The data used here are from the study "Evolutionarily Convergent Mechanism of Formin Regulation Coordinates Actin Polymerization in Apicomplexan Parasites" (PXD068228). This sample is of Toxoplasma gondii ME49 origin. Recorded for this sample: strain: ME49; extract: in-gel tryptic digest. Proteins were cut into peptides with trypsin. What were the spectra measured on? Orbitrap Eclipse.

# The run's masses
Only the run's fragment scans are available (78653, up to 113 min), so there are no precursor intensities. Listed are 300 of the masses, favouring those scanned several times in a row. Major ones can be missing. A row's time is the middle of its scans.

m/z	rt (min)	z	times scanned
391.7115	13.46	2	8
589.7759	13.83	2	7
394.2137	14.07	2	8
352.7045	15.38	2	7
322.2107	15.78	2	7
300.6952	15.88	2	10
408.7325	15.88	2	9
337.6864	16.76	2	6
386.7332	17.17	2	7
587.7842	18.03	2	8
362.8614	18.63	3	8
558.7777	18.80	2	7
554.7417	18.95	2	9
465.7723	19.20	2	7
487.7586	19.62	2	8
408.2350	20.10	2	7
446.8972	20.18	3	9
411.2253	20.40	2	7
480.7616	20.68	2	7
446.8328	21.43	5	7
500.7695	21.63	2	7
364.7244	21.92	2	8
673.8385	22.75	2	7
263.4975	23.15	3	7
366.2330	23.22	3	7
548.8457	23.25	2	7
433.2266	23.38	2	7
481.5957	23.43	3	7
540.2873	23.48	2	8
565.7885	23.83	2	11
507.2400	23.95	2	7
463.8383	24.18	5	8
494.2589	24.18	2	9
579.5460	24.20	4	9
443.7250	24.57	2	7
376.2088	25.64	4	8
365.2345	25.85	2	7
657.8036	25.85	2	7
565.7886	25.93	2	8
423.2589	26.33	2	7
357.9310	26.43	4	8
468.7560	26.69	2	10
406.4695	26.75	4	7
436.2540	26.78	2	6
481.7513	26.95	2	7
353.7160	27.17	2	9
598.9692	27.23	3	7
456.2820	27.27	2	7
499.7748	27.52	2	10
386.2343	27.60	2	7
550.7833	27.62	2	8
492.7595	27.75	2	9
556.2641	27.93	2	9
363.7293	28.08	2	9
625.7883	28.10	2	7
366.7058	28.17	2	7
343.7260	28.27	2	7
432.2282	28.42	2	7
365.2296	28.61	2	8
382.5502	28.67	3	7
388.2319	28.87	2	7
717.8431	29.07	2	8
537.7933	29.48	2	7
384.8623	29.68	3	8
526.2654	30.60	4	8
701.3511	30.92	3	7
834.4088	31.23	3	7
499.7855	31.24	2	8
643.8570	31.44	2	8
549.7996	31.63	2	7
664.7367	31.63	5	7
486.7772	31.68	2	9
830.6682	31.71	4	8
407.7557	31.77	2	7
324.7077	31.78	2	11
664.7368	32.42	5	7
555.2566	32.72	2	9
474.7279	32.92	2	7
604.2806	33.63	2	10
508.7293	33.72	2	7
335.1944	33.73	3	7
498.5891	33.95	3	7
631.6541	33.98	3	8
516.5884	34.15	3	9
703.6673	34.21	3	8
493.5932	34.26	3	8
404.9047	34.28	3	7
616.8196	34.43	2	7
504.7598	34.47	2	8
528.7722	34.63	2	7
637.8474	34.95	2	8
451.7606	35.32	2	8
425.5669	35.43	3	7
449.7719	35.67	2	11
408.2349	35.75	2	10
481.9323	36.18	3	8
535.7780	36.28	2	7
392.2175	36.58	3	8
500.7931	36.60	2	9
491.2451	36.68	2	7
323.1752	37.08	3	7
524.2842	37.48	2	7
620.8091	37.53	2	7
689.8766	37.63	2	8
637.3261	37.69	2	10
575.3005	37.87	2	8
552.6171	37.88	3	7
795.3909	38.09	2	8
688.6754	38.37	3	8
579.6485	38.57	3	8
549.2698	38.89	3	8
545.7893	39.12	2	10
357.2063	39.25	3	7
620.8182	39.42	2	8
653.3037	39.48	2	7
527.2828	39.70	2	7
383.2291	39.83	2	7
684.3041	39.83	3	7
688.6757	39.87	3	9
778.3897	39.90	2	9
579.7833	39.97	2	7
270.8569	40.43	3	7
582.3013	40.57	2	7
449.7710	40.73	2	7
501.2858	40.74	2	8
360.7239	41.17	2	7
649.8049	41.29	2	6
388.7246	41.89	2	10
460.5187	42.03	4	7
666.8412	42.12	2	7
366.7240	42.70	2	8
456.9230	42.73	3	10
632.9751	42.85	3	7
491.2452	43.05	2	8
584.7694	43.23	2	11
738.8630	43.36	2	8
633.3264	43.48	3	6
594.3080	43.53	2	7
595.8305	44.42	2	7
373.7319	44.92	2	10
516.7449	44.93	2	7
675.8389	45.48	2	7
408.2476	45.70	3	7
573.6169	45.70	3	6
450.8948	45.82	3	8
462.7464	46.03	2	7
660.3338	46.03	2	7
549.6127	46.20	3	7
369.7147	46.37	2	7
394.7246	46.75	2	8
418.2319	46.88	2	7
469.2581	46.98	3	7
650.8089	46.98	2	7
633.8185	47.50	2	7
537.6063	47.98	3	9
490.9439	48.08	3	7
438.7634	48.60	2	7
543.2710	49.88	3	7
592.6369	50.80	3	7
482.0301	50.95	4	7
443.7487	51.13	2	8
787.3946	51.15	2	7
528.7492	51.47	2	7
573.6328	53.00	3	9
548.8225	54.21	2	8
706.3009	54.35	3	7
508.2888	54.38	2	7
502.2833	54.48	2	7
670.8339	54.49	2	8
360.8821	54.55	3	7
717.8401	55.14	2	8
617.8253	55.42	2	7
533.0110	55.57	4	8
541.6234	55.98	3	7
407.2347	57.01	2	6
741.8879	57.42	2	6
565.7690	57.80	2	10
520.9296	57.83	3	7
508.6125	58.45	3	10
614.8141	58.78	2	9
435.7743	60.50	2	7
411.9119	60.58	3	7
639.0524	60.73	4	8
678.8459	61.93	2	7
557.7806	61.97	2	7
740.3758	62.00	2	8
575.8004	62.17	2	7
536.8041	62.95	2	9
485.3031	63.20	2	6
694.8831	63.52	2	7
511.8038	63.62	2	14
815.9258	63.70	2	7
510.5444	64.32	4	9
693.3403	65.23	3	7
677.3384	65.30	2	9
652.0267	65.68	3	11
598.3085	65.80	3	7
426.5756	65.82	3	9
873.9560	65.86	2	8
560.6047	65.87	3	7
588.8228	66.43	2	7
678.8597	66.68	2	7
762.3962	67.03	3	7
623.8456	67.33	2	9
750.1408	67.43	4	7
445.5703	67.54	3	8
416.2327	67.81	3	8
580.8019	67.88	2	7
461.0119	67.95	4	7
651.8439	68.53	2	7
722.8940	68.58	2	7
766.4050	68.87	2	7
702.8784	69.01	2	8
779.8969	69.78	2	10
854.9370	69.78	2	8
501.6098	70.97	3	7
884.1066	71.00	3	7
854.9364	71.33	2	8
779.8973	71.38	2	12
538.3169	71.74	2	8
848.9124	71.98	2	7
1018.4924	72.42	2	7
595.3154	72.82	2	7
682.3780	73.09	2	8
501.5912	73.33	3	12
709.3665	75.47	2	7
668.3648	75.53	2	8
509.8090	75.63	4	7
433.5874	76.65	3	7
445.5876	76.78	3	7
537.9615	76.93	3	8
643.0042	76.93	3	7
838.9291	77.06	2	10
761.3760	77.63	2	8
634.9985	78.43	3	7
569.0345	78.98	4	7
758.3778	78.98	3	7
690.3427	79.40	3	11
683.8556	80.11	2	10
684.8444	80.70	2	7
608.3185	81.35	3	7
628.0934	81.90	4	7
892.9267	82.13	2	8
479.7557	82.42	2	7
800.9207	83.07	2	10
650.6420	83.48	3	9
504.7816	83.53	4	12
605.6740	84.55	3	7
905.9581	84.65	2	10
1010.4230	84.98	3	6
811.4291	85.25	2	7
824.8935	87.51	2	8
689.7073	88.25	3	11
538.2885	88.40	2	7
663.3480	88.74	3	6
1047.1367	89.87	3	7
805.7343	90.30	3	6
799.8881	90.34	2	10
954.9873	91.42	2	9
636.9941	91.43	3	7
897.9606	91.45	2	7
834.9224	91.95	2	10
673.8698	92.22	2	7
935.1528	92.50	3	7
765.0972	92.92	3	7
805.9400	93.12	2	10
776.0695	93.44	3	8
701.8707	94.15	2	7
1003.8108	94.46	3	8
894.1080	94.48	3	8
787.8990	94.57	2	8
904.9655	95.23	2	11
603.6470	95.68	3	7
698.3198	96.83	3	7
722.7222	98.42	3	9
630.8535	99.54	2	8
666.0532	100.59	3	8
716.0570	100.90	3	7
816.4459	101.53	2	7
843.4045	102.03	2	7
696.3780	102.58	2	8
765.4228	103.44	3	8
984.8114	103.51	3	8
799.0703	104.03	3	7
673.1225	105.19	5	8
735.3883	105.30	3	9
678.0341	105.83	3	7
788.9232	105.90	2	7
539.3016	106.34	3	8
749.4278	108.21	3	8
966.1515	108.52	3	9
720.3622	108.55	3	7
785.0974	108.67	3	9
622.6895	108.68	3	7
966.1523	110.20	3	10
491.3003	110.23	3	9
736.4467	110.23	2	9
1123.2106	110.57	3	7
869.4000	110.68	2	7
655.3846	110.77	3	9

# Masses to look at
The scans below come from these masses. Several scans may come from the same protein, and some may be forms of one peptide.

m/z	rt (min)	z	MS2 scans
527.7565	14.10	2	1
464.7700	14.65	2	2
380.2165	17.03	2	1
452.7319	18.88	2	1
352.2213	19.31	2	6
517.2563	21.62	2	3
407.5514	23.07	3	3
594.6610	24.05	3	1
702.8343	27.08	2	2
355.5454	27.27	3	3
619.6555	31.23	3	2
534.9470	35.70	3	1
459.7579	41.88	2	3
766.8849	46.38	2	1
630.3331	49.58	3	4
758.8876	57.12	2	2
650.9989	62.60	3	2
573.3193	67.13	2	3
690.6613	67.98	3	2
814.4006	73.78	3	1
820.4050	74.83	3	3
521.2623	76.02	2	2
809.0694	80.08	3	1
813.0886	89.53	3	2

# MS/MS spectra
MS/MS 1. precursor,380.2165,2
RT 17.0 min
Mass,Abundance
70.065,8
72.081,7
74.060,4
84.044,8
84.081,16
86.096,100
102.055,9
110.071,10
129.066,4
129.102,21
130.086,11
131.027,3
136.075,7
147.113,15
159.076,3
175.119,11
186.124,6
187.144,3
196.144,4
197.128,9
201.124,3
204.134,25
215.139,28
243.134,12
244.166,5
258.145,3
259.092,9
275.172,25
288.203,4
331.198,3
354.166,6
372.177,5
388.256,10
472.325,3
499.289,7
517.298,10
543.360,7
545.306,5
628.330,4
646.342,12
Call: LEELAGK
Probability correct: 99%
Protein: U5 snRNP-associated subunit, putative (TGME49_205220, S8F2L2)
Fragment matches:
| m/z | ion |
|---|---|
| 84.044 | E-H2O immonium |
| 84.081 | K-NH3 immonium |
| 86.096 | L/I immonium |
| 102.055 | E immonium |
| 129.066 | AG internal |
| 129.102 | y1-H2O |
| 130.086 | y1-NH3 |
| 147.113 | y1 |
| 186.124 | y2-H2O |
| 204.134 | y2 |
| 215.139 | a2 |
| 243.134 | b2 |
| 258.145 | y3-NH3 |
| 259.092 | EE internal |
| 275.172 | y3 |
| 354.166 | b3-H2O |
| 372.177 | b3 |
| 388.256 | y4 |
| 499.289 | y5-H2O |
| 517.298 | y5 |
| 628.330 | y6-H2O |
| 646.342 | y6 |

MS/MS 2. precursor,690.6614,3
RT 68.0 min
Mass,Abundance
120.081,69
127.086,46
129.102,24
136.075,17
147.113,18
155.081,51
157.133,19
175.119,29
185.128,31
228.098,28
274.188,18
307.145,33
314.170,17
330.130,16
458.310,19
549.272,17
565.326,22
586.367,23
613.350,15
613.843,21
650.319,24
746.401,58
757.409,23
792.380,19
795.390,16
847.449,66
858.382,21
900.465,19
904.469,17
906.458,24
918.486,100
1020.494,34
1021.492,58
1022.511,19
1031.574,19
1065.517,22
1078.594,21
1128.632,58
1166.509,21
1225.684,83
Call: LAEEAEASGFM[Oxidation]ATC[Carbamidomethyl]QAIVR
Probability correct: 99%
Protein: U5 snRNP-associated subunit, putative (TGME49_205220, S8F2L2)
Fragment matches:
| m/z | ion |
|---|---|
| 120.081 | F immonium |
| 157.133 | a2 |
| 175.119 | y1 |
| 185.128 | b2 |
| 274.188 | y2 |
| 314.170 | b3 |
| 330.130 | AEE internal |
| 458.310 | y4 |
| 586.367 | y5 |
| 746.401 | y6 |
| 847.449 | y7 |
| 858.382 | b9 |
| 900.465 | y8-H2O |
| 918.486 | y8 |
| 1065.517 | y9 |

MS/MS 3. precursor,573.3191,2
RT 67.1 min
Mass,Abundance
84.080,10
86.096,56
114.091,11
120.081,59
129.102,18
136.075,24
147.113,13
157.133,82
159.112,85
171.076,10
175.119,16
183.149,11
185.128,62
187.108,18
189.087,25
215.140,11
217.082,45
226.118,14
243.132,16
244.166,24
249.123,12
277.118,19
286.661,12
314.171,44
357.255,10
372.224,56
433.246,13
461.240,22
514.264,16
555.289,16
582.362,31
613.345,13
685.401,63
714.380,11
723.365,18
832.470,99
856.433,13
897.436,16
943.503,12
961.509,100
Call: ALEFIPNSVR
Probability correct: 99%
Protein: U5 snRNP-associated subunit, putative (TGME49_205220, S8F2L2)
Fragment matches:
| m/z | ion |
|---|---|
| 86.096 | L/I immonium |
| 120.081 | F immonium |
| 157.133 | a2 |
| 159.112 | SV-CO internal |
| 175.119 | y1 |
| 185.128 | b2 |
| 187.108 | SV internal |
| 215.140 | LE-CO internal |
| 243.132 | LE internal |
| 249.123 | EF-CO internal |
| 277.118 | EF internal |
| 286.661 | y5++ |
| 314.171 | b3 |
| 433.246 | a4 |
| 461.240 | b4 |
| 555.289 | y5-NH3 |
| 685.401 | y6 |
| 832.470 | y7 |
| 943.503 | y8-H2O |
| 961.509 | y8 |
Another precursor seems to contribute: DRLEVTNC[Carbamidomethyl]FPLPQK, charge 3, m/z 572.96; its peaks: y1 147.113, y3 372.224, b4 514.264, y5 582.362, b6 714.380

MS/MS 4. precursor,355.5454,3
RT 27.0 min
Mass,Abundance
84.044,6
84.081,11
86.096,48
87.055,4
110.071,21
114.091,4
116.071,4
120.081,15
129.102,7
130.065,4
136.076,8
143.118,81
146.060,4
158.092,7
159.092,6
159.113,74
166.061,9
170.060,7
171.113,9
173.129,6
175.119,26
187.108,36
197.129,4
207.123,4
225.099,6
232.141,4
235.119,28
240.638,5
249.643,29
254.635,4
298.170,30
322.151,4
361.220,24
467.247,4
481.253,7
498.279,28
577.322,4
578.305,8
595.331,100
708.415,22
Call: AVSVLPHSVR
Probability correct: 99%
Protein: U5 snRNP-associated subunit, putative (TGME49_205220, S8F2L2)
Fragment matches:
| m/z | ion |
|---|---|
| 86.096 | L/I immonium |
| 110.071 | H immonium |
| 143.118 | a2 |
| 158.092 | y1-NH3 |
| 159.113 | VS-CO internal |
| 171.113 | b2 |
| 175.119 | y1 |
| 187.108 | VS internal |
| 207.123 | PH-CO internal |
| 225.099 | HS internal |
| 235.119 | PH internal |
| 240.638 | y4-H2O++ |
| 249.643 | y4++ |
| 298.170 | y5++ |
| 322.151 | PHS internal |
| 361.220 | y3 |
| 481.253 | y4-NH3 |
| 498.279 | y4 |
| 577.322 | y5-H2O |
| 578.305 | y5-NH3 |
| 595.331 | y5 |
| 708.415 | y6 |

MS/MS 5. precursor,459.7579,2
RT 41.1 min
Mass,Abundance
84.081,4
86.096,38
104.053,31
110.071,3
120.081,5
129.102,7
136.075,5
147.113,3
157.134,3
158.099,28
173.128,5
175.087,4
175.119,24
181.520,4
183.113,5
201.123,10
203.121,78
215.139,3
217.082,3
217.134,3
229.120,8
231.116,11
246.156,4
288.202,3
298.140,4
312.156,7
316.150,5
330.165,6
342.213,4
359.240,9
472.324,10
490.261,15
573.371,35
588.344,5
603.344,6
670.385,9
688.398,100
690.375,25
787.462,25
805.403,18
Call: MVDTIIAR
Probability correct: 99%
Protein: U5 snRNP-associated subunit, putative (TGME49_205220, S8F2L2)
Fragment matches:
| m/z | ion |
|---|---|
| 86.096 | L/I immonium |
| 104.053 | M immonium |
| 175.119 | y1 |
| 203.121 | a2 |
| 215.139 | TI internal |
| 217.082 | DT internal |
| 231.116 | b2 |
| 246.156 | y2 |
| 298.140 | VDT-H2O internal |
| 312.156 | DTI-H2O internal |
| 316.150 | VDT internal |
| 330.165 | DTI internal |
| 342.213 | y3-NH3 |
| 359.240 | y3 |
| 472.324 | y4 |
| 573.371 | y5 |
| 670.385 | y6-H2O |
| 688.398 | y6 |
| 787.462 | y7 |

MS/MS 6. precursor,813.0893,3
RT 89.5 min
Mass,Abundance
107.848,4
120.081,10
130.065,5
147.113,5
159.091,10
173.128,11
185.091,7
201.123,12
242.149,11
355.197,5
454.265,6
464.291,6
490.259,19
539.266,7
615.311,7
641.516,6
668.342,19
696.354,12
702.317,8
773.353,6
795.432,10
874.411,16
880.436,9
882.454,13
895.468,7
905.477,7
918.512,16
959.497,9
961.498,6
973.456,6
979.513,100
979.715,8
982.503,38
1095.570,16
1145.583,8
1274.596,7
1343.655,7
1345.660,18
Call: SLATVTKEEWEAIPSVGDYTLK
Probability correct: 90%
Protein: U5 snRNP-associated subunit, putative (TGME49_205220, S8F2L2)
Fragment matches:
| m/z | ion |
|---|---|
| 147.113 | y1 |
| 159.091 | W immonium |
| 173.128 | a2 |
| 185.091 | PS internal |
| 201.123 | b2 |
| 355.197 | b4-H2O |
| 454.265 | b5-H2O |
| 490.259 | y9++ |
| 696.354 | y6 |
| 795.432 | y7 |
| 882.454 | y8 |
| 959.497 | b9 |
| 961.498 | y9-H2O |
| 979.513 | y9 |
| 1145.583 | b10 |
| 1345.660 | b12 |

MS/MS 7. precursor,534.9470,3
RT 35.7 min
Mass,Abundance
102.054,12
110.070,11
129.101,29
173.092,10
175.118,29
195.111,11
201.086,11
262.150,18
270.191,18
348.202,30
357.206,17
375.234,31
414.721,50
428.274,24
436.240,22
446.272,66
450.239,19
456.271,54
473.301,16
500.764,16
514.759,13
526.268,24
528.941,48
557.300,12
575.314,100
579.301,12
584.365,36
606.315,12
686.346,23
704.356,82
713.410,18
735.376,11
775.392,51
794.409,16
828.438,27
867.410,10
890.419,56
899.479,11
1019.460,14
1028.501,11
Call: RIWKEDAEEALSR
Probability correct: 99%
Protein: U5 snRNP-associated subunit, putative (TGME49_205220, S8F2L2)
Fragment matches:
| m/z | ion |
|---|---|
| 102.054 | E immonium |
| 173.092 | AE-CO internal |
| 175.118 | y1 |
| 201.086 | AE internal |
| 262.150 | y2 |
| 270.191 | b2 |
| 348.202 | b5-H2O++ |
| 357.206 | b5++ |
| 375.234 | y3 |
| 414.721 | b6++ |
| 428.274 | a3 |
| 446.272 | y4 |
| 450.239 | b7++ |
| 456.271 | b3 |
| 514.759 | b8++ |
| 528.941 | parent-H2O+++ |
| 557.300 | y5-H2O |
| 575.314 | y5 |
| 584.365 | b4 |
| 686.346 | y6-H2O |
| 704.356 | y6 |
| 713.410 | b5 |
| 775.392 | y7 |
| 828.438 | b6 |
| 890.419 | y8 |
| 899.479 | b7 |
| 1019.460 | y9 |

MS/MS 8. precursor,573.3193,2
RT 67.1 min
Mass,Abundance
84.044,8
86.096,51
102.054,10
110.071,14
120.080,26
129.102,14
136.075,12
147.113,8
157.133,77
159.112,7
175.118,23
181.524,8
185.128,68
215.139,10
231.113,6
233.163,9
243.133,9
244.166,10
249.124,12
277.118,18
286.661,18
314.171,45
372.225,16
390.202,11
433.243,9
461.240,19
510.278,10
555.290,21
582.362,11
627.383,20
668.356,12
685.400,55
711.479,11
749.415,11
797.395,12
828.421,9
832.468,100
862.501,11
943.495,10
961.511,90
Same precursor as scan 3 and at about the same time. Shared peaks include scan 3's b2, b3, b4, y1, y5++, y6, y7 and y8.
Call: ALEFIPNSVR
Probability correct: 99%
Protein: U5 snRNP-associated subunit, putative (TGME49_205220, S8F2L2)
Fragment matches:
| m/z | ion |
|---|---|
| 84.044 | E-H2O immonium |
| 86.096 | L/I immonium |
| 102.054 | E immonium |
| 120.080 | F immonium |
| 157.133 | a2 |
| 175.118 | y1 |
| 185.128 | b2 |
| 215.139 | LE-CO internal |
| 243.133 | LE internal |
| 249.124 | EF-CO internal |
| 277.118 | EF internal |
| 286.661 | y5++ |
| 314.171 | b3 |
| 390.202 | LEF internal |
| 433.243 | a4 |
| 461.240 | b4 |
| 555.290 | y5-NH3 |
| 685.400 | y6 |
| 832.468 | y7 |
| 943.495 | y8-H2O |
| 961.511 | y8 |

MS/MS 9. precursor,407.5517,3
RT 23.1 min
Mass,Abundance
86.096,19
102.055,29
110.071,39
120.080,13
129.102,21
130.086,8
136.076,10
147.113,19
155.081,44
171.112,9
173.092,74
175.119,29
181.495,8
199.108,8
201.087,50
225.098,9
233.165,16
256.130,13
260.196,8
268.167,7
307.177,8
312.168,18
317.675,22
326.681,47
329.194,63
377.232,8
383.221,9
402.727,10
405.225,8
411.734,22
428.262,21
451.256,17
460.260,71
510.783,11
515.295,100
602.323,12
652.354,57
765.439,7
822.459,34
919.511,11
Call: AETPGLHSVPGR
Probability correct: 99%
Protein: U5 snRNP-associated subunit, putative (TGME49_205220, S8F2L2)
Fragment matches:
| m/z | ion |
|---|---|
| 86.096 | L/I immonium |
| 102.055 | E immonium |
| 110.071 | H immonium |
| 155.081 | PG internal |
| 171.112 | GL internal |
| 173.092 | a2 |
| 175.119 | y1 |
| 199.108 | TP internal |
| 201.087 | b2 |
| 225.098 | HS internal |
| 256.130 | TPG internal |
| 268.167 | PGL internal |
| 307.177 | y9+++ |
| 312.168 | y3-NH3 |
| 317.675 | y6-H2O++ |
| 326.681 | y6++ |
| 329.194 | y3 |
| 383.221 | y7++ |
| 402.727 | y8-H2O++ |
| 405.225 | PGLH internal |
| 411.734 | y8++ |
| 428.262 | y4 |
| 451.256 | y9-H2O++ |
| 460.260 | y9++ |
| 510.783 | y10++ |
| 515.295 | y5 |
| 652.354 | y6 |
| 765.439 | y7 |
| 822.459 | y8 |
| 919.511 | y9 |

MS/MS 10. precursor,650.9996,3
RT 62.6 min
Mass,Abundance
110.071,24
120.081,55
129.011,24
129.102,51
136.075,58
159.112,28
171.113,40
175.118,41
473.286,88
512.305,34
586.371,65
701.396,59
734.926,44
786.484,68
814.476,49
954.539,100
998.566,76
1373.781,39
Call: KPQM[Oxidation]FSM[Oxidation]APDSLLLQGR
Probability correct: 90%
Protein: U5 snRNP-associated subunit, putative (TGME49_205220, S8F2L2)
Fragment matches:
| m/z | ion |
|---|---|
| 120.081 | F immonium |
| 175.118 | y1 |
| 473.286 | y4 |
| 586.371 | y5 |
| 786.484 | y7 |
| 998.566 | y9 |

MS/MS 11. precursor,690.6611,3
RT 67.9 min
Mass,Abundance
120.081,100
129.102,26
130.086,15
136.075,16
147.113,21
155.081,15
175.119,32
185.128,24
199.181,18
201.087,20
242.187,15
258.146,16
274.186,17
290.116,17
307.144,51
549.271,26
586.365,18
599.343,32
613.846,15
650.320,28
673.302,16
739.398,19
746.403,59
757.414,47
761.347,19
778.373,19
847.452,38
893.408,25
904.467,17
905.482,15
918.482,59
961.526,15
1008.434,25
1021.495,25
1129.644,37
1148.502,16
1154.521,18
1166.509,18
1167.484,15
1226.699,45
The same precursor as scan 2 and at about the same time. Shared peaks include scan 2's b2, y1, y2, y5, y6, y7 and y8.
Call: LAEEAEASGFM[Oxidation]ATC[Carbamidomethyl]QAIVR
Probability correct: 90%
Protein: U5 snRNP-associated subunit, putative (TGME49_205220, S8F2L2)
Fragment matches:
| m/z | ion |
|---|---|
| 120.081 | F immonium |
| 175.119 | y1 |
| 185.128 | b2 |
| 274.186 | y2 |
| 586.365 | y5 |
| 746.403 | y6 |
| 847.452 | y7 |
| 918.482 | y8 |

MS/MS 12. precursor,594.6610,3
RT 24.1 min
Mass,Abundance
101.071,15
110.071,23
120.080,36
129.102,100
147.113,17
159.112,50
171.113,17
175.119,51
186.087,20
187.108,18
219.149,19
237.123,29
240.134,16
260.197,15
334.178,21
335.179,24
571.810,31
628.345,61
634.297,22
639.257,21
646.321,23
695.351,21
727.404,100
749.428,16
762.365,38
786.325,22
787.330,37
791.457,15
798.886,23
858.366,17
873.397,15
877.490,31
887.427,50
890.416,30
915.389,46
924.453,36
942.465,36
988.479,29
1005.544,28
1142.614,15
Call: AEKPTIHQQFADLKR
Probability correct: 99%
Protein: U5 snRNP-associated subunit, putative (TGME49_205220, S8F2L2)
Fragment matches:
| m/z | ion |
|---|---|
| 101.071 | Q immonium |
| 110.071 | H immonium |
| 120.080 | F immonium |
| 175.119 | y1 |
| 571.810 | y9++ |
| 628.345 | y10++ |
| 727.404 | y12++ |
| 749.428 | y6 |
| 791.457 | y13++ |
| 877.490 | y7 |
| 1005.544 | y8 |
| 1142.614 | y9 |

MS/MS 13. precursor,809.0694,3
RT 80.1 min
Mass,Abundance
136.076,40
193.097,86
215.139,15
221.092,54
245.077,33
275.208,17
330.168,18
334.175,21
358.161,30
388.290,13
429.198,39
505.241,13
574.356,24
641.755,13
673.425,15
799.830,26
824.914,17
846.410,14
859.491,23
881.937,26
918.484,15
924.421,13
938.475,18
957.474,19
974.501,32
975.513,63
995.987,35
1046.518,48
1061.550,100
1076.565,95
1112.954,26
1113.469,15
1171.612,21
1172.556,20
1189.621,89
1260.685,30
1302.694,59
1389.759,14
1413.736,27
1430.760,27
Call: GYLTDLNSMQLQSDADVADIKK
Probability correct: 99%
Protein: U5 snRNP-associated subunit, putative (TGME49_205220, S8F2L2)
Fragment matches:
| m/z | ion |
|---|---|
| 136.076 | Y immonium |
| 193.097 | a2 |
| 215.139 | LT internal |
| 221.092 | b2 |
| 275.208 | y2 |
| 330.168 | LTD internal |
| 334.175 | b3 |
| 388.290 | y3 |
| 574.356 | y5 |
| 673.425 | y6 |
| 824.914 | y15++ |
| 846.410 | b8-H2O |
| 859.491 | y8 |
| 881.937 | y16++ |
| 938.475 | y17++ |
| 957.474 | y9-NH3 |
| 974.501 | y9 |
| 995.987 | y18++ |
| 1046.518 | y19++ |
| 1061.550 | y10 |
| 1171.612 | y11-H2O |
| 1189.621 | y11 |
| 1302.694 | y12 |
| 1413.736 | y13-NH3 |
| 1430.760 | y13 |
Another precursor seems to contribute: DEIALTGTDVELVSR, charge 2, m/z 809.42; its peaks: b2 245.077, b3 358.161, b4 429.198, y8 918.484, y9 975.513, y10 1076.565, y12 1260.685

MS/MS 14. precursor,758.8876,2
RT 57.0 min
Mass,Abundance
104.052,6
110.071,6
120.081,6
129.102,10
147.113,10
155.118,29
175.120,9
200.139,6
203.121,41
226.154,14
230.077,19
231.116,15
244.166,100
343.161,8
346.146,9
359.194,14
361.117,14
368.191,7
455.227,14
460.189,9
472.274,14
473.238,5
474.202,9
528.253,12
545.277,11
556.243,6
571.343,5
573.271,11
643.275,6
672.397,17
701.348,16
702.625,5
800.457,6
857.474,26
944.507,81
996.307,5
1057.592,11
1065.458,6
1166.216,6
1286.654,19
Call: VMDNLSGQTVIDPK
Probability correct: 99%
Protein: U5 snRNP-associated subunit, putative (TGME49_205220, S8F2L2)
Fragment matches:
| m/z | ion |
|---|---|
| 104.052 | M immonium |
| 129.102 | y1-H2O |
| 147.113 | y1 |
| 203.121 | a2 |
| 226.154 | y2-H2O |
| 230.077 | DN internal |
| 231.116 | b2 |
| 244.166 | y2 |
| 343.161 | DNL internal |
| 346.146 | b3 |
| 359.194 | y3 |
| 361.117 | MDN internal |
| 460.189 | b4 |
| 472.274 | y4 |
| 474.202 | MDNL internal |
| 545.277 | a5 |
| 556.243 | b5-NH3 |
| 571.343 | y5 |
| 573.271 | b5 |
| 643.275 | b6-NH3 |
| 672.397 | y6 |
| 800.457 | y7 |
| 857.474 | y8 |
| 944.507 | y9 |
| 1057.592 | y10 |
| 1286.654 | y12 |

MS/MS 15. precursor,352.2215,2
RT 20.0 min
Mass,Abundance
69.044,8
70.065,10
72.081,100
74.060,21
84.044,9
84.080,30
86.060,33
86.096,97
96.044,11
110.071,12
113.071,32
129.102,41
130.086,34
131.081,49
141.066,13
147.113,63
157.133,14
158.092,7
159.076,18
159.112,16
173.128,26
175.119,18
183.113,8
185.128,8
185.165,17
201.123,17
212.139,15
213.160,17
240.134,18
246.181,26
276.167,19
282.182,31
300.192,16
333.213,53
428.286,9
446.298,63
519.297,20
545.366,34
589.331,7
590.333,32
Call: GTVLSVK
Probability correct: 90%
Protein: U5 snRNP-associated subunit, putative (TGME49_205220, S8F2L2)
Fragment matches:
| m/z | ion |
|---|---|
| 72.081 | V immonium |
| 74.060 | T immonium |
| 84.080 | K-NH3 immonium |
| 86.096 | L/I immonium |
| 129.102 | y1-H2O |
| 130.086 | y1-NH3 |
| 131.081 | a2 |
| 141.066 | b2-H2O |
| 147.113 | y1 |
| 159.076 | b2 |
| 173.128 | TV-CO internal |
| 183.113 | TV-H2O internal |
| 185.165 | VL-CO internal |
| 201.123 | TV internal |
| 213.160 | VL internal |
| 240.134 | b3-H2O |
| 246.181 | y2 |
| 282.182 | VLS-H2O internal |
| 300.192 | VLS internal |
| 333.213 | y3 |
| 428.286 | y4-H2O |
| 446.298 | y4 |
| 545.366 | y5 |

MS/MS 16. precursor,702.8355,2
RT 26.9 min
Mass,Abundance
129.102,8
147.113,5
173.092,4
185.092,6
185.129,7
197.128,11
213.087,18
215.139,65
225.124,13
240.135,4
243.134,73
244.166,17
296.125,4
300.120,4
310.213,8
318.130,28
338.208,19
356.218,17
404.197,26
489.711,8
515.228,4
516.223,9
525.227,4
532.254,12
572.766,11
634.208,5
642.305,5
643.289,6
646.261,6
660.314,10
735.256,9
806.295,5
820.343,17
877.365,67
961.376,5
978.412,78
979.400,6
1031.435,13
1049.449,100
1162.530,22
Call: ELIATGC[Carbamidomethyl]QQC[Carbamidomethyl]PK
Probability correct: 99%
Protein: U5 snRNP-associated subunit, putative (TGME49_205220, S8F2L2)
Fragment matches:
| m/z | ion |
|---|---|
| 129.102 | y1-H2O |
| 147.113 | y1 |
| 173.092 | AT internal |
| 185.129 | IA internal |
| 215.139 | a2 |
| 225.124 | b2-H2O |
| 243.134 | b2 |
| 244.166 | y2 |
| 338.208 | b3-H2O |
| 356.218 | b3 |
| 404.197 | y3 |
| 489.711 | y8++ |
| 515.228 | y4-NH3 |
| 516.223 | y9-H2O++ |
| 525.227 | y9++ |
| 532.254 | y4 |
| 572.766 | y10-H2O++ |
| 643.289 | y5-NH3 |
| 660.314 | y5 |
| 820.343 | y6 |
| 877.365 | y7 |
| 978.412 | y8 |
| 1031.435 | y9-H2O |
| 1049.449 | y9 |
| 1162.530 | y10 |

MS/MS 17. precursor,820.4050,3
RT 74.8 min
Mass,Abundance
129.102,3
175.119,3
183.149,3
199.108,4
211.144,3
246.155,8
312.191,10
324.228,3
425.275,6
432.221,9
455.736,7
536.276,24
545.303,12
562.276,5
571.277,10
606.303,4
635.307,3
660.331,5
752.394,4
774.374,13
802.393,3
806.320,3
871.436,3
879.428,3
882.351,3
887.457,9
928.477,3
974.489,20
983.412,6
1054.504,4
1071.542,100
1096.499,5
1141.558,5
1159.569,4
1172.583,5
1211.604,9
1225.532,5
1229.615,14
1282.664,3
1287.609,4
Call: TPLLGSGSGTGSSGAGTPSLNDLGEAR
Probability correct: 99%
Protein: U5 snRNP-associated subunit, putative (TGME49_205220, S8F2L2)
Fragment matches:
| m/z | ion |
|---|---|
| 175.119 | y1 |
| 183.149 | PL-CO internal |
| 199.108 | b2 |
| 211.144 | PL internal |
| 246.155 | y2 |
| 312.191 | b3 |
| 324.228 | PLL internal |
| 425.275 | b4 |
| 432.221 | y4 |
| 536.276 | y10++ |
| 545.303 | y5 |
| 606.303 | y12-H2O++ |
| 660.331 | y6 |
| 752.394 | b9-H2O |
| 774.374 | y7 |
| 887.457 | y8 |
| 928.477 | b11 |
| 974.489 | y9 |
| 1054.504 | y10-NH3 |
| 1071.542 | y10 |
| 1141.558 | b14-H2O |
| 1159.569 | b14 |
| 1172.583 | y11 |
| 1211.604 | y12-H2O |
| 1229.615 | y12 |
| 1287.609 | b16 |

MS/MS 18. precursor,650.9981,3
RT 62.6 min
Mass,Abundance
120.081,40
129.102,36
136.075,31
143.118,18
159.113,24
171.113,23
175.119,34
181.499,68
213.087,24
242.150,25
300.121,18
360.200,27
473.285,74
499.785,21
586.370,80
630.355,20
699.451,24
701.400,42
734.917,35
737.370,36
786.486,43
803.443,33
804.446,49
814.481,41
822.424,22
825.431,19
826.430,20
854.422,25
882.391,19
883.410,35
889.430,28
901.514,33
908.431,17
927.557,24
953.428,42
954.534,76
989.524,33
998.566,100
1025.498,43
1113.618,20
Same precursor as scan 10 and at about the same time. Recurring here: scan 10's y1, y4, y5, y7 and y9.
Call: KPQM[Oxidation]FSM[Oxidation]APDSLLLQGR
Probability correct: 99%
Protein: U5 snRNP-associated subunit, putative (TGME49_205220, S8F2L2)
Fragment matches:
| m/z | ion |
|---|---|
| 120.081 | F immonium |
| 175.119 | y1 |
| 300.121 | PDS internal |
| 360.200 | y3 |
| 473.285 | y4 |
| 499.785 | y9++ |
| 586.370 | y5 |
| 699.451 | y6 |
| 786.486 | y7 |
| 854.422 | y15-H2O++ |
| 882.391 | b7 |
| 889.430 | b8-CH4SO |
| 901.514 | y8 |
| 953.428 | b8 |
| 998.566 | y9 |

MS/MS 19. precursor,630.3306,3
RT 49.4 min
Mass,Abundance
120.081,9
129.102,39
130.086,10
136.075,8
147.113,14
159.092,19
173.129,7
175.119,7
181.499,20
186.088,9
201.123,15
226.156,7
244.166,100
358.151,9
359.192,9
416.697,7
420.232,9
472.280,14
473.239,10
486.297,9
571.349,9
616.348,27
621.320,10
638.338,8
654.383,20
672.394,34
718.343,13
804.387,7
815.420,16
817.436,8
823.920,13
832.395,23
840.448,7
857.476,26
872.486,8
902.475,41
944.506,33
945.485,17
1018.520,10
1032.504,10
Compared with scan 14, this peptide measures about 372.21 Da heavier. Shared peaks include scan 14's y1, y2, y3, y4, y5, y6, y8 and y9. Moved by the same mass: that scan's b3 to 718.343 (b6 here), b4 to 832.395 (b7 here), b5 to 945.485 (b8 here).
Call: LDKVM[Oxidation]DNLSGQTVIDPK
Probability correct: 99%
Protein: U5 snRNP-associated subunit, putative (TGME49_205220, S8F2L2)
Fragment matches:
| m/z | ion |
|---|---|
| 129.102 | y1-H2O |
| 130.086 | y1-NH3 |
| 147.113 | y1 |
| 186.088 | GQ internal |
| 201.123 | a2 |
| 226.156 | y2-H2O |
| 244.166 | y2 |
| 359.192 | y3 |
| 416.697 | b7++ |
| 420.232 | y8-H2O++ |
| 472.280 | y4 |
| 473.239 | b8++ |
| 571.349 | y5 |
| 654.383 | y6-H2O |
| 672.394 | y6 |
| 718.343 | b6 |
| 832.395 | b7 |
| 840.448 | y8-NH3 |
| 857.476 | y8 |
| 944.506 | y9 |
| 945.485 | b8 |
| 1032.504 | b9 |

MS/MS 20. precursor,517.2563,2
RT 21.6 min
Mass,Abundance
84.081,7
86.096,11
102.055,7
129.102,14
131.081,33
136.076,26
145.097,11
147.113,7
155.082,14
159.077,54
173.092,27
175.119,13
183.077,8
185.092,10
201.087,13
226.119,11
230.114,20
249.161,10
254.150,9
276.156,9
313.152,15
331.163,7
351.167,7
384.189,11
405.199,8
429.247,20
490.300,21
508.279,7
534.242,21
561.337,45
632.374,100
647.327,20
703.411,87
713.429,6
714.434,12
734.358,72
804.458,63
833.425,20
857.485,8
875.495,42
Call: EAVSLEEEK
Probability correct: 99%
Protein: U5 snRNP-associated subunit, putative (TGME49_205220, S8F2L2)
Fragment matches:
| m/z | ion |
|---|---|
| 84.081 | K-NH3 immonium |
| 86.096 | L/I immonium |
| 102.055 | a1 |
| 129.102 | y1-H2O |
| 147.113 | y1 |
| 173.092 | a2 |
| 183.077 | b2-H2O |
| 201.087 | b2 |
| 276.156 | y2 |
| 405.199 | y3 |
| 534.242 | y4 |
| 647.327 | y5 |
| 734.358 | y6 |
| 833.425 | y7 |

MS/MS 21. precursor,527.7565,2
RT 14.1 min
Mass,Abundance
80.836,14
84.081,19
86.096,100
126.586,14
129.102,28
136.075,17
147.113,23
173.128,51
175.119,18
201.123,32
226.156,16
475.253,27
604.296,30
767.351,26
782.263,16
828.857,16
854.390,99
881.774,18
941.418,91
Call: LSSYEEAQK
Probability correct: 99%
Protein: U5 snRNP-associated subunit, putative (TGME49_205220, S8F2L2)
Fragment matches:
| m/z | ion |
|---|---|
| 84.081 | K-NH3 immonium |
| 86.096 | L/I immonium |
| 129.102 | y1-H2O |
| 136.075 | Y immonium |
| 147.113 | y1 |
| 173.128 | a2 |
| 201.123 | b2 |
| 475.253 | y4 |
| 604.296 | y5 |
| 767.351 | y6 |
| 854.390 | y7 |
| 941.418 | y8 |

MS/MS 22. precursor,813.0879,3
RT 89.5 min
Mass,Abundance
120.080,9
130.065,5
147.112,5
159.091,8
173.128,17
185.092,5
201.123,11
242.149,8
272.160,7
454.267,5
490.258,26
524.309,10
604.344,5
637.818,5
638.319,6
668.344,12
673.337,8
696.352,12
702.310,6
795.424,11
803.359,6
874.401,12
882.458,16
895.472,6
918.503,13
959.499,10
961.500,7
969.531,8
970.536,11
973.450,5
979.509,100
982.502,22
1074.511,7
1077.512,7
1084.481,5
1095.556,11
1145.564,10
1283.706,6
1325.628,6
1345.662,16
Same precursor as scan 6 and at about the same time. Recurring here: scan 6's b10, b12, y1, y6, y7, y8, y9 and y9++.
Call: SLATVTKEEWEAIPSVGDYTLK
Probability correct: 99%
Protein: U5 snRNP-associated subunit, putative (TGME49_205220, S8F2L2)
Fragment matches:
| m/z | ion |
|---|---|
| 147.112 | y1 |
| 159.091 | W immonium |
| 173.128 | a2 |
| 185.092 | PS internal |
| 201.123 | b2 |
| 272.160 | b3 |
| 454.267 | b5-H2O |
| 490.258 | y9++ |
| 524.309 | y4 |
| 637.818 | b11++ |
| 638.319 | y12-NH3++ |
| 673.337 | b12++ |
| 696.352 | y6 |
| 795.424 | y7 |
| 882.458 | y8 |
| 959.499 | b9 |
| 961.500 | y9-H2O |
| 979.509 | y9 |
| 1145.564 | b10 |
| 1345.662 | b12 |

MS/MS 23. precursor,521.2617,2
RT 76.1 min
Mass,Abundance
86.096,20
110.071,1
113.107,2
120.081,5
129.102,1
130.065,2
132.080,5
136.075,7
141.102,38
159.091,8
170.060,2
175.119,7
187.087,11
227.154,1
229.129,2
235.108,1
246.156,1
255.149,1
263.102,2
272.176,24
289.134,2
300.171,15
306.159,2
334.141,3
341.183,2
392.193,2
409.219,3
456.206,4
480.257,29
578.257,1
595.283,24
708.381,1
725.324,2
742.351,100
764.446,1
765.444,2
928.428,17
Call: LWFDAYAR
Probability correct: 99%
Protein: U5 snRNP-associated subunit, putative (TGME49_205220, S8F2L2)
Fragment matches:
| m/z | ion |
|---|---|
| 86.096 | L/I immonium |
| 120.081 | F immonium |
| 136.075 | Y immonium |
| 159.091 | W immonium |
| 175.119 | y1 |
| 229.129 | y2-NH3 |
| 235.108 | AY internal |
| 246.156 | y2 |
| 263.102 | FD internal |
| 272.176 | a2 |
| 300.171 | b2 |
| 334.141 | FDA internal |
| 392.193 | y3-NH3 |
| 409.219 | y3 |
| 456.206 | y7-NH3++ |
| 480.257 | y4 |
| 578.257 | y5-NH3 |
| 595.283 | y5 |
| 725.324 | y6-NH3 |
| 742.351 | y6 |
| 928.428 | y7 |

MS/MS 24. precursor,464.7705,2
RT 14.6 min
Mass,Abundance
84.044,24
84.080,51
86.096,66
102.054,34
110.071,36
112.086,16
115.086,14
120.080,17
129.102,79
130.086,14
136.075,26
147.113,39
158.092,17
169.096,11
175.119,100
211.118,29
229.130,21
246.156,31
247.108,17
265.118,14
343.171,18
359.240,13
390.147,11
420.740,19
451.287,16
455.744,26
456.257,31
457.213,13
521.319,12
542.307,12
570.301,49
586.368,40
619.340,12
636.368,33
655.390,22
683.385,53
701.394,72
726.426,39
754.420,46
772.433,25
Call: ARDNLIAR
Probability correct: 99%
Protein: U5 snRNP-associated subunit, putative (TGME49_205220, S8F2L2)
Fragment matches:
| m/z | ion |
|---|---|
| 86.096 | L/I immonium |
| 112.086 | R-NH3 immonium |
| 158.092 | y1-NH3 |
| 175.119 | y1 |
| 211.118 | b2-NH3 |
| 229.130 | y2-NH3 |
| 246.156 | y2 |
| 343.171 | b3 |
| 359.240 | y3 |
| 420.740 | y7-NH3++ |
| 456.257 | parent-NH3++ |
| 457.213 | b4 |
| 542.307 | a5 |
| 570.301 | b5 |
| 586.368 | y5 |
| 655.390 | a6 |
| 683.385 | b6 |
| 701.394 | y6 |
| 726.426 | a7 |
| 754.420 | b7 |

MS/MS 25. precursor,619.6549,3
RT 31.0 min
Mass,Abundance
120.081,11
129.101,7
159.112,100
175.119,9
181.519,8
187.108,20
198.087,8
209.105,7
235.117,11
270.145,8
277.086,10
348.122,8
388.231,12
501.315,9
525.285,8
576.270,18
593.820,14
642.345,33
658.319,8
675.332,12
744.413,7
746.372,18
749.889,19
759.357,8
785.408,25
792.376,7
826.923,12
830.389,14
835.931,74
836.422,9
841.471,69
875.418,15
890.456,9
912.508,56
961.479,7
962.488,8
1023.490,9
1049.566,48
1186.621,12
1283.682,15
Call: SVTATNPHHAPGWIAAAR
Probability correct: 99%
Protein: U5 snRNP-associated subunit, putative (TGME49_205220, S8F2L2)
Fragment matches:
| m/z | ion |
|---|---|
| 159.112 | a2 |
| 175.119 | y1 |
| 187.108 | b2 |
| 209.105 | HA internal |
| 235.117 | PH internal |
| 270.145 | b3-H2O |
| 388.231 | y4 |
| 501.315 | y5 |
| 525.285 | y10++ |
| 593.820 | y11++ |
| 642.345 | y12++ |
| 744.413 | y7 |
| 749.889 | y14++ |
| 785.408 | y15++ |
| 826.923 | y16-H2O++ |
| 835.931 | y16++ |
| 841.471 | y8 |
| 912.508 | y9 |
| 1049.566 | y10 |
| 1186.621 | y11 |
| 1283.682 | y12 |

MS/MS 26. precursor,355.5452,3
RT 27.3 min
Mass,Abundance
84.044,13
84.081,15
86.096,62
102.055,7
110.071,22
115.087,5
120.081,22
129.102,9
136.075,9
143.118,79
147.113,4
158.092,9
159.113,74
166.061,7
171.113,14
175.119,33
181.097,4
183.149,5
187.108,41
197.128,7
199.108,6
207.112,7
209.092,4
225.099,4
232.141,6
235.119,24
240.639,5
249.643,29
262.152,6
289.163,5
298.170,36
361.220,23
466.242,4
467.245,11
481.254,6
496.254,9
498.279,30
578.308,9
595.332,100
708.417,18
The same precursor as scan 4 and at about the same time. Recurring here: that scan's b2, y1, y3, y4, y4++, y5, y5++ and y6.
Call: AVSVLPHSVR
Probability correct: 99%
Protein: U5 snRNP-associated subunit, putative (TGME49_205220, S8F2L2)
Fragment matches:
| m/z | ion |
|---|---|
| 86.096 | L/I immonium |
| 110.071 | H immonium |
| 143.118 | a2 |
| 158.092 | y1-NH3 |
| 159.113 | VS-CO internal |
| 171.113 | b2 |
| 175.119 | y1 |
| 187.108 | VS internal |
| 225.099 | HS internal |
| 235.119 | PH internal |
| 240.639 | y4-H2O++ |
| 249.643 | y4++ |
| 289.163 | y5-H2O++ |
| 298.170 | y5++ |
| 361.220 | y3 |
| 481.254 | y4-NH3 |
| 498.279 | y4 |
| 578.308 | y5-NH3 |
| 595.332 | y5 |
| 708.417 | y6 |

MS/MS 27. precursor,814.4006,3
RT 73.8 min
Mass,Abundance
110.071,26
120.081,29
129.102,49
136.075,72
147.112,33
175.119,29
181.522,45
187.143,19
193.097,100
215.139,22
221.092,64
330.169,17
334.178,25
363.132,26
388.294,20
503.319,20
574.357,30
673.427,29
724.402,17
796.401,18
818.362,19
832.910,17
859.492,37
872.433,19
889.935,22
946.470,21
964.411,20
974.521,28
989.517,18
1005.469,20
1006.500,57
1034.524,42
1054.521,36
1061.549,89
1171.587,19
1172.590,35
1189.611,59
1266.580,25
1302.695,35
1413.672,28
Relative to scan 13, this peptide measures about 15.99 Da heavier. Recurring here: scan 13's y3, y5, y6, y8, y9, y10, y11 and y12. Moved by the same mass, divided by the ion's charge: scan 13's y15++ to 832.910, y16++ to 889.935, y17++ to 946.470, y19++ to 1054.521.
Call: GYLTDLNSM[Oxidation]QLQSDADVADIKK
Probability correct: 99%
Protein: U5 snRNP-associated subunit, putative (TGME49_205220, S8F2L2)
Fragment matches:
| m/z | ion |
|---|---|
| 129.102 | y1-H2O |
| 136.075 | Y immonium |
| 147.112 | y1 |
| 187.143 | LT-CO internal |
| 193.097 | a2 |
| 215.139 | LT internal |
| 221.092 | b2 |
| 330.169 | LTD internal |
| 334.178 | b3 |
| 363.132 | SM[Oxidation]Q internal |
| 388.294 | y3 |
| 503.319 | y4 |
| 574.357 | y5 |
| 673.427 | y6 |
| 832.910 | y15++ |
| 859.492 | y8 |
| 889.935 | y16++ |
| 946.470 | y17++ |
| 974.521 | y9 |
| 1054.521 | y19++ |
| 1061.549 | y10 |
| 1171.587 | y11-H2O |
| 1172.590 | y11-NH3 |
| 1189.611 | y11 |
| 1302.695 | y12 |

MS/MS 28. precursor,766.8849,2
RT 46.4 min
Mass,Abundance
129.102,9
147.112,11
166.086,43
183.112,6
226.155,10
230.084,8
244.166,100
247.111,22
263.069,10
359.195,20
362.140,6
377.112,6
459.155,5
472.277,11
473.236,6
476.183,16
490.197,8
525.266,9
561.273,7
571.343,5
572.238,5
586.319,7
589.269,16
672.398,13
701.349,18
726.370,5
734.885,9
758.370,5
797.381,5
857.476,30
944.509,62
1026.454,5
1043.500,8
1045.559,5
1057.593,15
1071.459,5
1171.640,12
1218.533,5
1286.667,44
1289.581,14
Relative to scan 14, this peptide measures about 15.99 Da heavier. Recurring here: that scan's y3, y4, y5, y6, y8, y9, y10 and y12. Moved by the same mass: that scan's b2 to 247.111, b3 to 362.140, b4 to 476.183, b5 to 589.269.
Call: VM[Oxidation]DNLSGQTVIDPK
Probability correct: 99%
Protein: U5 snRNP-associated subunit, putative (TGME49_205220, S8F2L2)
Fragment matches:
| m/z | ion |
|---|---|
| 129.102 | y1-H2O |
| 147.112 | y1 |
| 183.112 | b2-CH4SO |
| 226.155 | y2-H2O |
| 244.166 | y2 |
| 247.111 | b2 |
| 263.069 | M[Oxidation]D internal |
| 359.195 | y3 |
| 362.140 | b3 |
| 377.112 | M[Oxidation]DN internal |
| 459.155 | b4-NH3 |
| 472.277 | y4 |
| 476.183 | b4 |
| 490.197 | M[Oxidation]DNL internal |
| 525.266 | b5-CH4SO |
| 561.273 | a5 |
| 571.343 | y5 |
| 572.238 | b5-NH3 |
| 586.319 | y11++ |
| 589.269 | b5 |
| 672.398 | y6 |
| 734.885 | parent-CH4SO++ |
| 758.370 | parent-NH3++ |
| 797.381 | b8-CH4SO |
| 857.476 | y8 |
| 944.509 | y9 |
| 1043.500 | b10-H2O |
| 1057.593 | y10 |
| 1171.640 | y11 |
| 1286.667 | y12 |

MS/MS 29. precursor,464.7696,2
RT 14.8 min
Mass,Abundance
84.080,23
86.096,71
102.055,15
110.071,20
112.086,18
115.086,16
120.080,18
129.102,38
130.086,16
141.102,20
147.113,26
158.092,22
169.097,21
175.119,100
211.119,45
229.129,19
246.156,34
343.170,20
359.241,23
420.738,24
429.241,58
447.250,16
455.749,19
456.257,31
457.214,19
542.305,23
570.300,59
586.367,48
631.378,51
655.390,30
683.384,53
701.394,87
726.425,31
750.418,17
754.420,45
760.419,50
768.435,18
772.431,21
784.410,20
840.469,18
Same precursor as scan 24 and at about the same time. Recurring here: scan 24's b5, b6, b7, y1, y2, y3, y5 and y6.
Call: ARDNLIAR
Probability correct: 99%
Protein: U5 snRNP-associated subunit, putative (TGME49_205220, S8F2L2)
Fragment matches:
| m/z | ion |
|---|---|
| 86.096 | L/I immonium |
| 112.086 | R-NH3 immonium |
| 158.092 | y1-NH3 |
| 175.119 | y1 |
| 211.119 | b2-NH3 |
| 229.129 | y2-NH3 |
| 246.156 | y2 |
| 343.170 | b3 |
| 359.241 | y3 |
| 420.738 | y7-NH3++ |
| 456.257 | parent-NH3++ |
| 457.214 | b4 |
| 542.305 | a5 |
| 570.300 | b5 |
| 586.367 | y5 |
| 655.390 | a6 |
| 683.384 | b6 |
| 701.394 | y6 |
| 726.425 | a7 |
| 754.420 | b7 |
| 840.469 | y7-NH3 |

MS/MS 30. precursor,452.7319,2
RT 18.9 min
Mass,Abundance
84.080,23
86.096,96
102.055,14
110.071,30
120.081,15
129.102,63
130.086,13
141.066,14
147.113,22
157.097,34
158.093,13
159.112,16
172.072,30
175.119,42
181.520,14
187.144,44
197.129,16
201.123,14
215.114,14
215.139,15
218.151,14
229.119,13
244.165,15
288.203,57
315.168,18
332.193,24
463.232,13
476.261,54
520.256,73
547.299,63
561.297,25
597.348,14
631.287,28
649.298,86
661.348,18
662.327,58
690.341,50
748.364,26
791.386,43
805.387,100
Call: VGVEGMNAK
Probability correct: 99%
Protein: U5 snRNP-associated subunit, putative (TGME49_205220, S8F2L2)
Fragment matches:
| m/z | ion |
|---|---|
| 84.080 | K-NH3 immonium |
| 102.055 | E immonium |
| 129.102 | a2 |
| 130.086 | y1-NH3 |
| 147.113 | y1 |
| 157.097 | b2 |
| 201.123 | y2-NH3 |
| 218.151 | y2 |
| 315.168 | y3-NH3 |
| 332.193 | y3 |
| 463.232 | y4 |
| 520.256 | y5 |
| 631.287 | y6-H2O |
| 649.298 | y6 |
| 748.364 | y7 |
| 805.387 | y8 |

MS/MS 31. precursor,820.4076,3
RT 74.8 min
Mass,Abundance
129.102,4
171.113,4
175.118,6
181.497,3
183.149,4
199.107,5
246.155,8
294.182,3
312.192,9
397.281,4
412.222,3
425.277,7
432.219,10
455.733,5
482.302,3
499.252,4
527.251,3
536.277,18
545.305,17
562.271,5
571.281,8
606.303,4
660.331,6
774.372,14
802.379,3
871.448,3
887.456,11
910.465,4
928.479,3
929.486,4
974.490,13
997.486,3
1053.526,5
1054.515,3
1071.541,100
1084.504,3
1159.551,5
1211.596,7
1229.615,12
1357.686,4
The same precursor as scan 17 and at about the same time. Recurring here: that scan's y5, y6, y7, y8, y9, y10, y10++ and y12.
Call: TPLLGSGSGTGSSGAGTPSLNDLGEAR
Probability correct: 99%
Protein: U5 snRNP-associated subunit, putative (TGME49_205220, S8F2L2)
Fragment matches:
| m/z | ion |
|---|---|
| 171.113 | a2 |
| 175.118 | y1 |
| 199.107 | b2 |
| 246.155 | y2 |
| 294.182 | b3-H2O |
| 312.192 | b3 |
| 397.281 | a4 |
| 412.222 | PSLN internal |
| 425.277 | b4 |
| 432.219 | y4 |
| 482.302 | b5 |
| 536.277 | y10++ |
| 545.305 | y5 |
| 606.303 | y12-H2O++ |
| 660.331 | y6 |
| 774.372 | y7 |
| 871.448 | b10 |
| 887.456 | y8 |
| 910.465 | b11-H2O |
| 928.479 | b11 |
| 929.486 | b11 isotope |
| 974.490 | y9 |
| 997.486 | b12-H2O |
| 1053.526 | y10-H2O |
| 1054.515 | y10-NH3 |
| 1071.541 | y10 |
| 1159.551 | b14 |
| 1211.596 | y12-H2O |
| 1229.615 | y12 |
| 1357.686 | y14 |

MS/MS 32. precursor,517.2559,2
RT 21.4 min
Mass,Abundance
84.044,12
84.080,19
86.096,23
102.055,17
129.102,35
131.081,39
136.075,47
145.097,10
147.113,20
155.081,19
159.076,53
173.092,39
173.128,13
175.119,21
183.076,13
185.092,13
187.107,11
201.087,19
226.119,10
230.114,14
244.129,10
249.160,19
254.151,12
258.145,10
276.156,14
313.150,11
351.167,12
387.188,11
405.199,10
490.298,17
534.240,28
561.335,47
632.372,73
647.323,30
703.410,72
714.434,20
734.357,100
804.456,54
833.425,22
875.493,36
The same precursor as scan 20 and at about the same time. Recurring here: scan 20's b2, y1, y2, y3, y4, y5, y6 and y7.
Call: EAVSLEEEK
Probability correct: 99%
Protein: U5 snRNP-associated subunit, putative (TGME49_205220, S8F2L2)
Fragment matches:
| m/z | ion |
|---|---|
| 84.044 | E-H2O immonium |
| 84.080 | K-NH3 immonium |
| 86.096 | L/I immonium |
| 102.055 | a1 |
| 129.102 | y1-H2O |
| 147.113 | y1 |
| 173.092 | a2 |
| 183.076 | b2-H2O |
| 201.087 | b2 |
| 258.145 | y2-H2O |
| 276.156 | y2 |
| 387.188 | b4 |
| 405.199 | y3 |
| 534.240 | y4 |
| 647.323 | y5 |
| 734.357 | y6 |
| 833.425 | y7 |

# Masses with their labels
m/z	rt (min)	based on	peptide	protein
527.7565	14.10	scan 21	LSSYEEAQK	U5 snRNP-associated subunit, putative (S8F2L2)
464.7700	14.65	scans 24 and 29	ARDNLIAR	U5 snRNP-associated subunit, putative (S8F2L2)
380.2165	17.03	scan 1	LEELAGK	U5 snRNP-associated subunit, putative (S8F2L2)
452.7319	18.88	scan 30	VGVEGMNAK	U5 snRNP-associated subunit, putative (S8F2L2)
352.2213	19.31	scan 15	GTVLSVK	U5 snRNP-associated subunit, putative (S8F2L2)
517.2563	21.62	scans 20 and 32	EAVSLEEEK	U5 snRNP-associated subunit, putative (S8F2L2)
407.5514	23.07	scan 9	AETPGLHSVPGR	U5 snRNP-associated subunit, putative (S8F2L2)
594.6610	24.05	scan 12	AEKPTIHQQFADLKR	U5 snRNP-associated subunit, putative (S8F2L2)
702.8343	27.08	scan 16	ELIATGC[Carbamidomethyl]QQC[Carbamidomethyl]PK	U5 snRNP-associated subunit, putative (S8F2L2)
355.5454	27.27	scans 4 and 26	AVSVLPHSVR	U5 snRNP-associated subunit, putative (S8F2L2)
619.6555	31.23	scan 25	SVTATNPHHAPGWIAAAR	U5 snRNP-associated subunit, putative (S8F2L2)
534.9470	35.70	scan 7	RIWKEDAEEALSR	U5 snRNP-associated subunit, putative (S8F2L2)
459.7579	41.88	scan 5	MVDTIIAR	U5 snRNP-associated subunit, putative (S8F2L2)
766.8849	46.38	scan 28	VM[Oxidation]DNLSGQTVIDPK	U5 snRNP-associated subunit, putative (S8F2L2)
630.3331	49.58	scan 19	LDKVM[Oxidation]DNLSGQTVIDPK	U5 snRNP-associated subunit, putative (S8F2L2)
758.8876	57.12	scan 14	VMDNLSGQTVIDPK	U5 snRNP-associated subunit, putative (S8F2L2)
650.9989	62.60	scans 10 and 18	KPQM[Oxidation]FSM[Oxidation]APDSLLLQGR	U5 snRNP-associated subunit, putative (S8F2L2)
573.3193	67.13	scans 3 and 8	ALEFIPNSVR	U5 snRNP-associated subunit, putative (S8F2L2)
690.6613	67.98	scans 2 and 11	LAEEAEASGFM[Oxidation]ATC[Carbamidomethyl]QAIVR	U5 snRNP-associated subunit, putative (S8F2L2)
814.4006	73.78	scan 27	GYLTDLNSM[Oxidation]QLQSDADVADIKK	U5 snRNP-associated subunit, putative (S8F2L2)
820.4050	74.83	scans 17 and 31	TPLLGSGSGTGSSGAGTPSLNDLGEAR	U5 snRNP-associated subunit, putative (S8F2L2)
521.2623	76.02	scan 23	LWFDAYAR	U5 snRNP-associated subunit, putative (S8F2L2)
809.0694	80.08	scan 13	GYLTDLNSMQLQSDADVADIKK	U5 snRNP-associated subunit, putative (S8F2L2)
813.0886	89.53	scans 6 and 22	SLATVTKEEWEAIPSVGDYTLK	U5 snRNP-associated subunit, putative (S8F2L2)

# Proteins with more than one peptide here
- Scans 1, 2, 3, 4, 5, 6, 7, 8, 9, 10, 11, 12, 13, 14, 15, 16, 17, 18, 19, 20, 21, 22, 23, 24, 25, 26, 27, 28, 29, 30, 31 and 32: 22 peptides of U5 snRNP-associated subunit, putative (TGME49_205220, S8F2L2). These scans cover residues 44-55, 187-223, 228-244, 287-359, 366-390, 396-407, 431-448, 462-471, 475-483, 509-517, 548-563, 575-593 and 598-619 of its 1113 residues.